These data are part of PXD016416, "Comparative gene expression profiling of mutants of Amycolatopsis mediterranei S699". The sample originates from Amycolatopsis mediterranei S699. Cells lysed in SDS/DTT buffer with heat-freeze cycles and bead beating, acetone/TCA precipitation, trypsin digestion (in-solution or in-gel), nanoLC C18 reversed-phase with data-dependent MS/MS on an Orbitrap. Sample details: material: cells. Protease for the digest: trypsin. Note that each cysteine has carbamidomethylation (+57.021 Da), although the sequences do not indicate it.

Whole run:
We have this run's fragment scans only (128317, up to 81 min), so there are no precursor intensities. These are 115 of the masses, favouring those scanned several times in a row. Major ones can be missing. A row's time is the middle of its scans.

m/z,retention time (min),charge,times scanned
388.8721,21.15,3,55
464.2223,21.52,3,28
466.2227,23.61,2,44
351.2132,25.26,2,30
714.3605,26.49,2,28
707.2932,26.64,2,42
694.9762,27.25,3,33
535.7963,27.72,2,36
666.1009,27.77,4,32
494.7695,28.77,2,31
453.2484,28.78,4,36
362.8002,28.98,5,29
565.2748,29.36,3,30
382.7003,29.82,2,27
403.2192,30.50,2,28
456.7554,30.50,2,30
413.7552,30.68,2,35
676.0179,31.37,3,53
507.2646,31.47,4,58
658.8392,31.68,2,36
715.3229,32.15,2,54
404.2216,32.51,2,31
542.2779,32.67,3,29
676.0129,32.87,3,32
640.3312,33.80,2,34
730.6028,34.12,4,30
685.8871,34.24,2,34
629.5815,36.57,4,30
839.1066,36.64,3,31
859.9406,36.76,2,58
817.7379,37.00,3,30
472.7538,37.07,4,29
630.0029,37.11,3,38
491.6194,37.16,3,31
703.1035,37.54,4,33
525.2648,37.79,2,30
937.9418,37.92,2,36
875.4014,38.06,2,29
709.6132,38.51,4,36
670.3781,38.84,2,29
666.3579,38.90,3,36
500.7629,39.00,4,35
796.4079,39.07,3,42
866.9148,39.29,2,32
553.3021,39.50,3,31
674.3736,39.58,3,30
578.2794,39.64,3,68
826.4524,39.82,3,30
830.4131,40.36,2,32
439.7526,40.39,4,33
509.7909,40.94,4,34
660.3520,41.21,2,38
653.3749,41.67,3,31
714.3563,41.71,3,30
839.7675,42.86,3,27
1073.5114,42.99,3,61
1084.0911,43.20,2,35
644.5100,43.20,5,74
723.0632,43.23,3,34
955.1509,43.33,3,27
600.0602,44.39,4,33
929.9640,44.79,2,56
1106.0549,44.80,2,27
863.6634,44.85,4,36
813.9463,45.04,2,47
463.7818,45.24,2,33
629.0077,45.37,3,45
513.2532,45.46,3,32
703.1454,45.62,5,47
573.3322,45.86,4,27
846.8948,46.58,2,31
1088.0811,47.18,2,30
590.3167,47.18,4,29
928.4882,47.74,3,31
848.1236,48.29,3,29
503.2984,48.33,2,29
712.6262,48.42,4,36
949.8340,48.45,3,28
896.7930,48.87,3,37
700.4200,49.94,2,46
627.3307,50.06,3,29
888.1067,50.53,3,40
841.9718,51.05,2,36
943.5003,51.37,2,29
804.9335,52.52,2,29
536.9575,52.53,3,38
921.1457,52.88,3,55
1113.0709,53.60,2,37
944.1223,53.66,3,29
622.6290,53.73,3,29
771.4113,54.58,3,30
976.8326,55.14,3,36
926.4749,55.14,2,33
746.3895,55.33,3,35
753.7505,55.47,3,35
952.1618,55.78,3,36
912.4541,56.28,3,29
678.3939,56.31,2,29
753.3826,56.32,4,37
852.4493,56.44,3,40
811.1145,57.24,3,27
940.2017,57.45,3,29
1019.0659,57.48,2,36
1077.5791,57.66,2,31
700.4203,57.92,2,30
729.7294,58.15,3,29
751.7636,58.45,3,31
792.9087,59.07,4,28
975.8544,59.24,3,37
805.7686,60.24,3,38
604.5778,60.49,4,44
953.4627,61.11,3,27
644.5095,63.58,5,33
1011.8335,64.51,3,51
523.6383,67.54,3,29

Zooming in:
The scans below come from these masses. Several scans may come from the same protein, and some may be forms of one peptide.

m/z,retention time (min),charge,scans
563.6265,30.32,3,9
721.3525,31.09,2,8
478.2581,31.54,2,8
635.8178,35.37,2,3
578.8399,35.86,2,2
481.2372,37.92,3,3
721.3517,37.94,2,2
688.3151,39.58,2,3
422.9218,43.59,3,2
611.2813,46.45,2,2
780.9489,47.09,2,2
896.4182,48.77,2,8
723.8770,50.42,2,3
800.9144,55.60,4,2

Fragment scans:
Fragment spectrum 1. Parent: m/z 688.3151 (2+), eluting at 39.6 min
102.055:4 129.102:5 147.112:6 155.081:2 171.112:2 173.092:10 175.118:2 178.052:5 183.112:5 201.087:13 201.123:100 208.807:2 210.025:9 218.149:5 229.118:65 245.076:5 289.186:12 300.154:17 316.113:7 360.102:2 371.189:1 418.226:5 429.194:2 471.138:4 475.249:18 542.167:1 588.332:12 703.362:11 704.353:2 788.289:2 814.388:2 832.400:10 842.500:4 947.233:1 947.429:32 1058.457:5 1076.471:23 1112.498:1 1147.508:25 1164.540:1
Fragment assignments:
201.123,a2
229.118,b2
947.429,y9
1147.508,y11
1076.471,y10
475.249,y5
300.154,b3
201.087,internal-AE
289.186,y3
588.332,y6
703.362,y7
173.092,internal-AE-CO
832.400,y8
316.113,internal-AED
147.112,y1
218.149,y2
129.102,y1-H2O
1058.457,y10-H2O
245.076,internal-ED
418.226,y4
102.055,imm(E)
360.102,internal-DED
814.388,y8-H2O
429.194,b4
171.112,internal-LG
788.289,b7
371.189,internal-LGEA
Peptide: DLAEDEDLGEAAK (prob. 99%)
Source protein: Uncharacterized protein (RAM_32415, A0A9R0P259)

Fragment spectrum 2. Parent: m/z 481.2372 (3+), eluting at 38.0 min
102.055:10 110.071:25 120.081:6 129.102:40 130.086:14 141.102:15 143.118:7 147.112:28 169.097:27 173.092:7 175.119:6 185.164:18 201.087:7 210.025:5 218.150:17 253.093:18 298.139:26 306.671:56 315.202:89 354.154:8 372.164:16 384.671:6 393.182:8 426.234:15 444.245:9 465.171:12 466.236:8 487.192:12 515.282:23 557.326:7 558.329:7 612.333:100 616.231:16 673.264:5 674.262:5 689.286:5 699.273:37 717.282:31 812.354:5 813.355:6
Fragment assignments:
612.333,y6
315.202,y3
306.671,y6++
129.102,y1-H2O
699.273,b6-H2O
717.282,b6
147.112,y1
169.097,internal-PA
298.139,internal-PAE
110.071,imm(H)
515.282,y5
253.093,internal-HD
218.150,y2
616.231,b5
372.164,b3
426.234,y4-H2O
141.102,internal-PA-CO
130.086,y1-NH3
487.192,b4
102.055,imm(E)
444.245,y4
354.154,b3-H2O
201.087,internal-AE
173.092,internal-AE-CO
120.081,imm(F)
689.286,a6
812.354,b7-H2O
Peptide: SFHDETLPAEPAK (prob. 99%)
Source protein: Phosphomethylpyrimidine synthase (thiC, A0A9R0P6K7)

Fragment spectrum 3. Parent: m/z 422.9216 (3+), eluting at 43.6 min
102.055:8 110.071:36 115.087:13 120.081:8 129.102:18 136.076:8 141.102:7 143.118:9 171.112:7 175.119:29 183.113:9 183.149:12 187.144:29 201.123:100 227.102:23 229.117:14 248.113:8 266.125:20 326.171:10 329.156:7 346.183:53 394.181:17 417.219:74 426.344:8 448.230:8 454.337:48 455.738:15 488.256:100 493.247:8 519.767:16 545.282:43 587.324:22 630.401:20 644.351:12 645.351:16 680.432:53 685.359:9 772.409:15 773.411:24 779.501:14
Fragment assignments:
201.123,internal-EV-CO
488.256,y5
417.219,y4
680.432,b6
346.183,y3
454.337,b4
175.119,y1
227.102,internal-PE
587.324,y6
779.501,b7
229.117,internal-EV
326.171,internal-VPE
143.118,internal-VA-CO
448.230,y9-NH3++
102.055,imm(E)
426.344,a4
329.156,y3-NH3
171.112,internal-VA
Peptide: KILVPEVAAGNR (prob. 99%)
Source protein: Uncharacterized protein (RAM_32415, A0A9R0P259)

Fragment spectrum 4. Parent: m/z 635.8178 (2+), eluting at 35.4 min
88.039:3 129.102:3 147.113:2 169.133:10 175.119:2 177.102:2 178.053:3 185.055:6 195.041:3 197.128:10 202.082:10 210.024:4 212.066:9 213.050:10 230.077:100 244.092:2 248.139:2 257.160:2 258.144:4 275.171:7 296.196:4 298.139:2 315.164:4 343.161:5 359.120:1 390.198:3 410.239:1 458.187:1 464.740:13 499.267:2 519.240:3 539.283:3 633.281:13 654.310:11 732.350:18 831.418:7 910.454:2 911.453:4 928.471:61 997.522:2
Fragment assignments:
230.077,b2
928.471,y8
732.350,y6
633.281,y5
464.740,y8++
654.310,internal-PVVNED
169.133,internal-PV-CO
202.082,a2
197.128,internal-PV
213.050,b2-NH3
212.066,b2-H2O
831.418,y7
275.171,y2
343.161,b3
315.164,a3
258.144,y2-NH3
911.453,y8-NH3
296.196,internal-PVV
539.283,b5
88.039,a1
390.198,y3
519.240,y4
129.102,y1-H2O
147.113,y1
257.160,y2-H2O
910.454,y8-H2O
244.092,internal-NE
410.239,internal-PVVN
359.120,internal-NED
458.187,internal-VNED
Peptide: DNIPVVNEDQK (prob. 99%)
Source protein: Uncharacterized protein (RAM_32415, A0A9R0P259)

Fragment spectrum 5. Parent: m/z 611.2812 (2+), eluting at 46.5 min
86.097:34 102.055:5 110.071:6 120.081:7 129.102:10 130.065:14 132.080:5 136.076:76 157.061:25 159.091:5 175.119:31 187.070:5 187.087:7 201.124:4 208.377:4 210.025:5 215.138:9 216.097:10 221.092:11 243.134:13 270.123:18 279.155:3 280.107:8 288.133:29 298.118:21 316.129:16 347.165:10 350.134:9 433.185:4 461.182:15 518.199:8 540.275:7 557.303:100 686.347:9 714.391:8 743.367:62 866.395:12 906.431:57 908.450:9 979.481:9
Fragment assignments:
557.303,y5
136.076,imm(Y)
743.367,y7
906.431,y8
86.097,imm(L/I)
175.119,y1
288.133,a2
298.118,b2-H2O
316.129,b2
461.182,b3-H2O
221.092,internal-YG
347.165,y3
686.347,y6
350.134,internal-YGE
518.199,b4-H2O
540.275,y5-NH3
187.070,internal-GE
102.055,a1
159.091,imm(W)
279.155,y5++
Peptide: EWYGEPLGDR (prob. 99%)
Source protein: Uncharacterized protein (RAM_32415, A0A9R0P259)

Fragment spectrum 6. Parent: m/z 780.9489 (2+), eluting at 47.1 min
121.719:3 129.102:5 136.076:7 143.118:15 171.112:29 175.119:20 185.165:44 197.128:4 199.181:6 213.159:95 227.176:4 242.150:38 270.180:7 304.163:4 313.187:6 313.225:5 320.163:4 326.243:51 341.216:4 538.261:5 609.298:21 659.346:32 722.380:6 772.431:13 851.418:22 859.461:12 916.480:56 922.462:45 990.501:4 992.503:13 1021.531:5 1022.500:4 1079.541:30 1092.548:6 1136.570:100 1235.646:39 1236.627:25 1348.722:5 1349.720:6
Fragment assignments:
1136.570,y11
213.159,b2
916.480,y9
326.243,b3
185.165,a2
1235.646,y12
659.346,y6
1079.541,y10
171.112,internal-IG
175.119,y1
143.118,internal-IG-CO
772.431,y7
859.461,y8
270.180,internal-LVG
136.076,imm(Y)
1349.720,y13 M+1
199.181,internal-LL-CO
1348.722,y13
227.176,internal-LL
304.163,y2
320.163,internal-VGY
Peptide: VLLVGYGSIGQAVER (prob. 90%)
Source protein: Dehydrogenase (RAM_10530, A0A9R0NTZ4)

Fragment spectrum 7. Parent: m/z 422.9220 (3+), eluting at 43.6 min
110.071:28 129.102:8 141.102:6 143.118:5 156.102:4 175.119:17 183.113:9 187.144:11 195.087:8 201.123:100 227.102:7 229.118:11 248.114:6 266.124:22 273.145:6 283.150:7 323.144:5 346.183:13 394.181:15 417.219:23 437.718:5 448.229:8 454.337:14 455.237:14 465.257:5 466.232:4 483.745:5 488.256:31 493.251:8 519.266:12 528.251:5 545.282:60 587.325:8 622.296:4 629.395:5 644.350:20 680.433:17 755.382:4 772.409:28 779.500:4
The same precursor as scan 3 and at about the same time. Shared peaks include that scan's b4, b6, b7, y1, y3, y4, y5 and y6.
Fragment assignments:
488.256,y5
417.219,y4
680.433,b6
175.119,y1
454.337,b4
346.183,y3
448.229,y9-NH3++
587.325,y6
779.500,b7
Peptide: KILVPEVAAGNR (prob. 99%)
Source protein: Uncharacterized protein (RAM_32415, A0A9R0P259)

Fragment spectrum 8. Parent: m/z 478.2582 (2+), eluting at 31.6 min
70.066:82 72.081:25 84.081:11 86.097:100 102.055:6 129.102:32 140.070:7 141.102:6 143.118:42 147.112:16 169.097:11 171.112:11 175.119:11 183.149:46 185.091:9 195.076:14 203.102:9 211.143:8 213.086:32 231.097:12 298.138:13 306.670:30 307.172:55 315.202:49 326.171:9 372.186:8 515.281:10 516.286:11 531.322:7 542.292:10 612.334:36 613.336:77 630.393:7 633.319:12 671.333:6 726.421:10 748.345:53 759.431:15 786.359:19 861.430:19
Relative to scan 2, the neutral mass is about 486.19 Da lighter. The peaks in common include scan 2's y1, y3, y5, y6 and y6++. Shifted by that mass: that scan's b6 to 231.097 (b2 here).
Fragment assignments:
86.097,imm(L/I)
70.066,imm(P)
315.202,y3
183.149,internal-LP-CO
612.334,y6
213.086,b2-H2O
129.102,y1-H2O
306.670,y6++
147.112,y1
298.138,internal-PAE
231.097,b2
84.081,imm(K-NH3)
169.097,internal-PA
515.281,y5
326.171,b3-H2O
203.102,a2
211.143,internal-LP
102.055,a1
141.102,internal-PA-CO
Peptide: ETLPAEPAK (prob. 99%)
Source protein: Phosphomethylpyrimidine synthase (thiC, A0A9R0P6K7)

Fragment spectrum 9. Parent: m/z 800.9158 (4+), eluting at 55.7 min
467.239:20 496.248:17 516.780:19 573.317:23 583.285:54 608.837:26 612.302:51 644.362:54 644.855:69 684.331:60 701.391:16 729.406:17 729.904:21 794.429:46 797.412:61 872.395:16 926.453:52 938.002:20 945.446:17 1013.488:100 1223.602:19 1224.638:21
Fragment assignments: no ion series assigned
Peptide: no confident match

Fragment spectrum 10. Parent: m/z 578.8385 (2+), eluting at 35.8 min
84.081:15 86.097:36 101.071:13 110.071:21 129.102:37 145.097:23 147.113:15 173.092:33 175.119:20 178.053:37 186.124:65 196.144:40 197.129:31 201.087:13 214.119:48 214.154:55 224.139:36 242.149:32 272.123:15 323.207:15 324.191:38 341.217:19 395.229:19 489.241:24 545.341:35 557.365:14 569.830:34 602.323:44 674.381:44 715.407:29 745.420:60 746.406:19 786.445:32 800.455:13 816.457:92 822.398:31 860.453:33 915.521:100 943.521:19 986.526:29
Fragment assignments:
915.521,y9
816.457,y8
745.420,y7
214.154,a2
674.381,y6
324.191,b3-NH3
224.139,b2-H2O
86.097,imm(L/I)
545.341,y5
569.830,precursor-H2O++
173.092,internal-AE-CO
242.149,b2
175.119,y1
395.229,b4-NH3
341.217,b3
272.123,internal-AAE
323.207,b3-H2O
101.071,a1
201.087,internal-AE
Peptide: QLVAAEAVVTR (prob. 99%)
Source protein: Dehydrogenase (RAM_10530, A0A9R0NTZ4)

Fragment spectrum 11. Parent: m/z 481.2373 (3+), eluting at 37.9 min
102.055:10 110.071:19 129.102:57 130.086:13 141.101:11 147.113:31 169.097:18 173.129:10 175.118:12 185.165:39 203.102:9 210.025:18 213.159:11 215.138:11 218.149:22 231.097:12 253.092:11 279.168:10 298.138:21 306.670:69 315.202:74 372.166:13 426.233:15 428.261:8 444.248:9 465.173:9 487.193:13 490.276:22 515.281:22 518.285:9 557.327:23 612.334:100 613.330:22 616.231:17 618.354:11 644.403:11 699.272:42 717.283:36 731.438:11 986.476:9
The same precursor as scan 2 and at about the same time. Shared peaks include that scan's b6, y1, y2, y3, y4, y5, y6 and y6++.
Fragment assignments:
612.334,y6
315.202,y3
306.670,y6++
129.102,y1-H2O
699.272,b6-H2O
717.283,b6
147.113,y1
515.281,y5
218.149,y2
298.138,internal-PAE
110.071,imm(H)
169.097,internal-PA
616.231,b5
426.233,y4-H2O
372.166,b3
487.193,b4
130.086,y1-NH3
231.097,internal-ET
215.138,internal-TL
253.092,internal-HD
141.101,internal-PA-CO
102.055,imm(E)
444.248,y4
203.102,internal-ET-CO
Peptide: SFHDETLPAEPAK (prob. 99%)
Source protein: Phosphomethylpyrimidine synthase (thiC, A0A9R0P6K7)

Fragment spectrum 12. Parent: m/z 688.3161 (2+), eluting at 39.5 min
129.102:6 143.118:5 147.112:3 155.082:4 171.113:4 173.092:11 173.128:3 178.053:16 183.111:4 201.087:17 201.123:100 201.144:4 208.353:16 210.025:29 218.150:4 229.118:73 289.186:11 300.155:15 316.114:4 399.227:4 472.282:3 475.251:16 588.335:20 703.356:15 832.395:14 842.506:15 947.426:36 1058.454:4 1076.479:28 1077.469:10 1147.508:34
The same precursor as scan 1 and at about the same time. Shared peaks include that scan's y3, y5, y6, y7, y8, y9, y10 and y11.
Fragment assignments:
201.123,a2
229.118,b2
947.426,y9
1147.508,y11
1076.479,y10
588.335,y6
201.087,internal-AE
475.251,y5
703.356,y7
300.155,b3
832.395,y8
289.186,y3
173.092,internal-AE-CO
129.102,y1-H2O
143.118,internal-LG-CO
316.114,internal-AED
171.113,internal-LG
1058.454,y10-H2O
218.150,y2
147.112,y1
Peptide: DLAEDEDLGEAAK (prob. 99%)
Source protein: Uncharacterized protein (RAM_32415, A0A9R0P259)

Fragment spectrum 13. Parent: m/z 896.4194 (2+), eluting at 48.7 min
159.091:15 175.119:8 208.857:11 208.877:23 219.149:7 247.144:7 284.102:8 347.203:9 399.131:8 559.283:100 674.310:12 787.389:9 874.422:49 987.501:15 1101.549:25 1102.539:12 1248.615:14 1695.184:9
Fragment assignments:
559.283,y5
874.422,y8
1101.549,y10
987.501,y9
159.091,imm(W)
1248.615,y11
674.310,y6
347.203,y3
787.389,y7
284.102,b2-NH3
399.131,b3-NH3
175.119,y1
Peptide: WNDQFNLSLDPDTAR (prob. 99%)
Source protein: Phosphomethylpyrimidine synthase (thiC, A0A9R0P6K7)

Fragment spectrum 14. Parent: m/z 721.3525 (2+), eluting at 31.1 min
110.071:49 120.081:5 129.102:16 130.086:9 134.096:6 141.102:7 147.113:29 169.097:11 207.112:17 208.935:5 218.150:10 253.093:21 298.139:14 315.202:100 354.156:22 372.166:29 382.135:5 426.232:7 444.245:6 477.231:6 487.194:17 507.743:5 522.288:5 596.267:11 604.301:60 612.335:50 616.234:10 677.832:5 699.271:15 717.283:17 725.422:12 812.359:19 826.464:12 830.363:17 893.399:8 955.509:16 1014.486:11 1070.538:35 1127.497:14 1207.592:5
The same neutral mass as scan 11, at another charge, but 7 min earlier. Shared peaks include that scan's b4, b5, b6, y1, y2, y3, y4 and y6.
Fragment assignments:
315.202,y3
604.301,y11++
612.335,y6
110.071,imm(H)
1070.538,y10
147.113,y1
372.166,b3
354.156,b3-H2O
253.093,internal-HD
812.359,b7-H2O
830.363,b7
207.112,a2
487.194,b4
717.283,b6
129.102,y1-H2O
955.509,y9
699.271,b6-H2O
1127.497,b10
298.139,internal-PAE
826.464,y8
725.422,y7
169.097,internal-PA
218.150,y2
616.234,b5
130.086,y1-NH3
426.232,y4-H2O
141.102,internal-PA-CO
444.245,y4
677.832,y12++
382.135,internal-HDE
120.081,imm(F)
1207.592,y11
Peptide: SFHDETLPAEPAK (prob. 99%)
Source protein: Phosphomethylpyrimidine synthase (thiC, A0A9R0P6K7)

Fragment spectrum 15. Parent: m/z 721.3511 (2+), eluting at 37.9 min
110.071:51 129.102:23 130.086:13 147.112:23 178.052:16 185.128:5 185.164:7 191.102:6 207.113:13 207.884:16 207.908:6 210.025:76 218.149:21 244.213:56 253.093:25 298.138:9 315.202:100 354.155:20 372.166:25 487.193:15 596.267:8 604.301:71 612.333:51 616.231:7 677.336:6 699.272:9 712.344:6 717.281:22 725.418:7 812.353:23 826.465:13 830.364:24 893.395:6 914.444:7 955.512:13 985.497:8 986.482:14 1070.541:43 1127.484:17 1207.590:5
Same neutral mass as scan 2, at another charge and at about the same time. Shared peaks include that scan's b3, b4, b5, b6, y1, y2, y3 and y6.
Fragment assignments:
315.202,y3
604.301,y11++
612.333,y6
110.071,imm(H)
1070.541,y10
253.093,internal-HD
372.166,b3
830.364,b7
812.353,b7-H2O
147.112,y1
129.102,y1-H2O
717.281,b6
218.149,y2
354.155,b3-H2O
487.193,b4
826.465,y8
207.113,a2
955.512,y9
130.086,y1-NH3
298.138,internal-PAE
699.272,b6-H2O
616.231,b5
725.418,y7
712.344,precursor-H2O++
1207.590,y11
Peptide: SFHDETLPAEPAK (prob. 99%)
Source protein: Phosphomethylpyrimidine synthase (thiC, A0A9R0P6K7)

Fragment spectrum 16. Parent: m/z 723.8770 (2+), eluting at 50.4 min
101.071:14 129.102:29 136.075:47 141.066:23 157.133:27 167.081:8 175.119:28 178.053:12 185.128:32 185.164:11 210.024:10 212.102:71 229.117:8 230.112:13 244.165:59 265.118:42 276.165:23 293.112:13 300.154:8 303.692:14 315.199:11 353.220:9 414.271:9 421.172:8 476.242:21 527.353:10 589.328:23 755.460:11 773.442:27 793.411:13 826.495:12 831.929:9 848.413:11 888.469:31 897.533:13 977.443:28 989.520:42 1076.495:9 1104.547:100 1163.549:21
Fragment assignments:
1104.547,y10
212.102,b3-H2O
989.520,y9
185.128,internal-AI
888.469,y8
175.119,y1
773.442,y7
157.133,internal-AI-CO
276.165,y2
141.066,b2-H2O
589.328,y5
476.242,y4
230.112,b3
229.117,internal-ID
300.154,internal-AID
Peptide: GTAIDTDALLAETR (prob. 99%)
Source protein: Dehydrogenase (RAM_10530, A0A9R0NTZ4)

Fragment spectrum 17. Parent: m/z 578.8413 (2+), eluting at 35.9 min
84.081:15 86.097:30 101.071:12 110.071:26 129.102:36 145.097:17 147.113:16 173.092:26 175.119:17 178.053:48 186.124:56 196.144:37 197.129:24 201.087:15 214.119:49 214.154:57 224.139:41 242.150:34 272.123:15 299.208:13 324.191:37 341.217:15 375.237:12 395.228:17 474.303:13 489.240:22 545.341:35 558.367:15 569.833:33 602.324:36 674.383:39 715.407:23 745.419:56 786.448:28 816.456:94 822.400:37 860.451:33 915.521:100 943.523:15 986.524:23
The same precursor as scan 10 and at about the same time. The peaks in common include that scan's b2, b3, y1, y5, y6, y7, y8 and y9.
Fragment assignments:
915.521,y9
816.456,y8
214.154,a2
745.419,y7
224.139,b2-H2O
674.383,y6
324.191,b3-NH3
545.341,y5
242.150,b2
569.833,precursor-H2O++
86.097,imm(L/I)
173.092,internal-AE-CO
175.119,y1
395.228,b4-NH3
341.217,b3
201.087,internal-AE
272.123,internal-AAE
474.303,y4
375.237,y3
101.071,a1
Peptide: QLVAAEAVVTR (prob. 90%)
Source protein: Dehydrogenase (RAM_10530, A0A9R0NTZ4)

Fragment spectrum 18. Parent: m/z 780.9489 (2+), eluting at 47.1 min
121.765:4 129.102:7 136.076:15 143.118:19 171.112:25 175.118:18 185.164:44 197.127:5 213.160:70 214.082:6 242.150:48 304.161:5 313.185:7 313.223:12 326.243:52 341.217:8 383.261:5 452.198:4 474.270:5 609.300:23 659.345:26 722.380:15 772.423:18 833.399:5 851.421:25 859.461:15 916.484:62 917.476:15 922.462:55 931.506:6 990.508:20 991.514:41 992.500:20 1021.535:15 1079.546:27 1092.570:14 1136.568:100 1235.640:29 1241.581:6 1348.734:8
The same precursor as scan 6 and at about the same time. Recurring here: scan 6's y6, y7, y8, y9, y10, y11, y12 and y13.
Fragment assignments:
1136.568,y11
213.160,b2
916.484,y9
326.243,b3
185.164,a2
1235.640,y12
1079.546,y10
659.345,y6
171.112,internal-IG
143.118,internal-IG-CO
175.118,y1
772.423,y7
136.076,imm(Y)
859.461,y8
1348.734,y13
304.161,y2
474.270,y4
Peptide: VLLVGYGSIGQAVER (prob. 90%)
Source protein: Dehydrogenase (RAM_10530, A0A9R0NTZ4)

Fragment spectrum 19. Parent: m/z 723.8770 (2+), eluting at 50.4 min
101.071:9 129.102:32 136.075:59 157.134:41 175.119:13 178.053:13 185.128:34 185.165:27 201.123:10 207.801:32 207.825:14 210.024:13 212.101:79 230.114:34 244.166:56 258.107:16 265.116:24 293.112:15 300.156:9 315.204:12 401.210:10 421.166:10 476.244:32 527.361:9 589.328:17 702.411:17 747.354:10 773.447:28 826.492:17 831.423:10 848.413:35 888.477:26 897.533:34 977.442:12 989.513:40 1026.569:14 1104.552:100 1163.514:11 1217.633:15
The same precursor as scan 16 and at about the same time. Recurring here: that scan's b3, y1, y4, y5, y7, y8, y9 and y10.
Fragment assignments:
1104.552,y10
212.101,b3-H2O
157.134,internal-AI-CO
989.513,y9
185.128,internal-AI
230.114,b3
476.244,y4
773.447,y7
888.477,y8
589.328,y5
702.411,y6
1217.633,y11
175.119,y1
300.156,internal-AID
Peptide: GTAIDTDALLAETR (prob. 99%)
Source protein: Dehydrogenase (RAM_10530, A0A9R0NTZ4)

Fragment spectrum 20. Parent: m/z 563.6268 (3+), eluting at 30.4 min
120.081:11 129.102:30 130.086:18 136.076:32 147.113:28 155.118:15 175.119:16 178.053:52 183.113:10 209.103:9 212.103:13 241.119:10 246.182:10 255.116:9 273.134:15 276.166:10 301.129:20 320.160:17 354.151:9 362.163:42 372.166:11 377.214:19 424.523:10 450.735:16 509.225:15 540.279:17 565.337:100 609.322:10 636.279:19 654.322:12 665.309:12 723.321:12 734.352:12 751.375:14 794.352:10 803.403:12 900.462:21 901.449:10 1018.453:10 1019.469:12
Fragment assignments: no ion series assigned
Peptide: no peptide assigned

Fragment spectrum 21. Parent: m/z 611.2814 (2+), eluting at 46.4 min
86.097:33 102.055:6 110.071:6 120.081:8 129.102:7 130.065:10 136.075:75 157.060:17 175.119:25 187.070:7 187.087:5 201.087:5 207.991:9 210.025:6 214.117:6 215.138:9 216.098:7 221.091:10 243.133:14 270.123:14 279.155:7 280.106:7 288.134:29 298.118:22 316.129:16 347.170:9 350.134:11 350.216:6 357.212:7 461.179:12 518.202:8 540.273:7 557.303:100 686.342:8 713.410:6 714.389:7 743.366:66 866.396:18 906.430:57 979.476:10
The same precursor as scan 5 and at about the same time. The peaks in common include scan 5's b2, y1, y3, y5, y5++, y6, y7 and y8.
Fragment assignments:
557.303,y5
136.075,imm(Y)
743.366,y7
906.430,y8
86.097,imm(L/I)
288.134,a2
175.119,y1
298.118,b2-H2O
316.129,b2
461.179,b3-H2O
350.134,internal-YGE
221.091,internal-YG
347.170,y3
518.202,b4-H2O
686.342,y6
279.155,y5++
540.273,y5-NH3
187.070,internal-GE
102.055,a1
Peptide: EWYGEPLGDR (prob. 99%)
Source protein: Uncharacterized protein (RAM_32415, A0A9R0P259)

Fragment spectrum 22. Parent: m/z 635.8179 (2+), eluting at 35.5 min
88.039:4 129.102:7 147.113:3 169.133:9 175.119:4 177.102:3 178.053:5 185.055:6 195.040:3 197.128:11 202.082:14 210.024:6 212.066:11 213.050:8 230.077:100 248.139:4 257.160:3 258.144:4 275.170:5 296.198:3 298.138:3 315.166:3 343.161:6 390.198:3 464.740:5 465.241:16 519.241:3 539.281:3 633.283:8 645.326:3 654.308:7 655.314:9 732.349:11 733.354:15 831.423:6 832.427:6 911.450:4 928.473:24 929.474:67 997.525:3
Same precursor as scan 4 and at about the same time. Shared peaks include scan 4's y2, y3, y4, y5, y6, y7, y8 and y8++.
Fragment assignments:
230.077,b2
928.473,y8
202.082,a2
732.349,y6
197.128,internal-PV
212.066,b2-H2O
169.133,internal-PV-CO
213.050,b2-NH3
633.283,y5
654.308,internal-PVVNED
129.102,y1-H2O
343.161,b3
832.427,y7 M+1
831.423,y7
464.740,y8++
275.170,y2
88.039,a1
258.144,y2-NH3
911.450,y8-NH3
315.166,a3
147.113,y1
519.241,y4
390.198,y3
296.198,internal-PVV
539.281,b5
257.160,y2-H2O
Peptide: DNIPVVNEDQK (prob. 99%)
Source protein: Uncharacterized protein (RAM_32415, A0A9R0P259)

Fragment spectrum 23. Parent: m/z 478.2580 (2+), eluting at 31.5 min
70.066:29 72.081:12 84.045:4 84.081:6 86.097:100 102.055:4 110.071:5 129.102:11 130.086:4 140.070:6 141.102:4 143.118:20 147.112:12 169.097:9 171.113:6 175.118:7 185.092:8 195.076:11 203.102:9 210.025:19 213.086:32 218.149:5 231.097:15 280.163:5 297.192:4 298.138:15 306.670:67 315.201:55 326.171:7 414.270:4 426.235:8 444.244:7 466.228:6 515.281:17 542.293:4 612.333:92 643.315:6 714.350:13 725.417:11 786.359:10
Same precursor as scan 8 and at about the same time. Shared peaks include that scan's b2, y1, y3, y5, y6 and y6++.
Fragment assignments:
86.097,imm(L/I)
612.333,y6
306.670,y6++
315.201,y3
213.086,b2-H2O
70.066,imm(P)
515.281,y5
231.097,b2
298.138,internal-PAE
147.112,y1
129.102,y1-H2O
725.417,y7
169.097,internal-PA
203.102,a2
426.235,y4-H2O
444.244,y4
326.171,b3-H2O
466.228,internal-PAEPA
84.081,imm(K-NH3)
218.149,y2
102.055,a1
130.086,y1-NH3
84.045,imm(E-H2O)
141.102,internal-PA-CO
297.192,y3-H2O
Peptide: ETLPAEPAK (prob. 99%)
Source protein: Phosphomethylpyrimidine synthase (thiC, A0A9R0P6K7)

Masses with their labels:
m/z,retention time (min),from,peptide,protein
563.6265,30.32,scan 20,unassigned,-
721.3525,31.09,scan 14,SFHDETLPAEPAK,thiC
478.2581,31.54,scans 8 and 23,ETLPAEPAK,thiC
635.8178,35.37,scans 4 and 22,DNIPVVNEDQK,Uncharacterized protein (A0A9R0P259)
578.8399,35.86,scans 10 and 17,QLVAAEAVVTR,Dehydrogenase (A0A9R0NTZ4)
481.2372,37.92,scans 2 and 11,SFHDETLPAEPAK,thiC
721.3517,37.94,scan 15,SFHDETLPAEPAK,thiC
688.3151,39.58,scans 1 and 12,DLAEDEDLGEAAK,Uncharacterized protein (A0A9R0P259)
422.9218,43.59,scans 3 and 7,KILVPEVAAGNR,Uncharacterized protein (A0A9R0P259)
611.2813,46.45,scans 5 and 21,EWYGEPLGDR,Uncharacterized protein (A0A9R0P259)
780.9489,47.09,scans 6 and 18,VLLVGYGSIGQAVER,Dehydrogenase (A0A9R0NTZ4)
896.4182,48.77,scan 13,WNDQFNLSLDPDTAR,thiC
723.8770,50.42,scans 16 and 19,GTAIDTDALLAETR,Dehydrogenase (A0A9R0NTZ4)
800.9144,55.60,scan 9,unassigned,-

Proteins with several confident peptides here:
- Scans 1, 3, 4, 5, 7, 12, 21 and 22: 4 peptides of Uncharacterized protein (RAM_32415, A0A9R0P259). These scans cover residues 16-25, 77-88, 108-118 and 125-137 of its 157 residues.
- Scans 2, 8, 11, 13, 14, 15 and 23: 3 peptides of Phosphomethylpyrimidine synthase (thiC, A0A9R0P6K7). These scans cover residues 448-475 of its 536 residues.
- Scans 6, 10, 16, 17, 18 and 19: 3 peptides of Dehydrogenase (RAM_10530, A0A9R0NTZ4). These scans cover residues 132-157 and 218-231 of its 299 residues.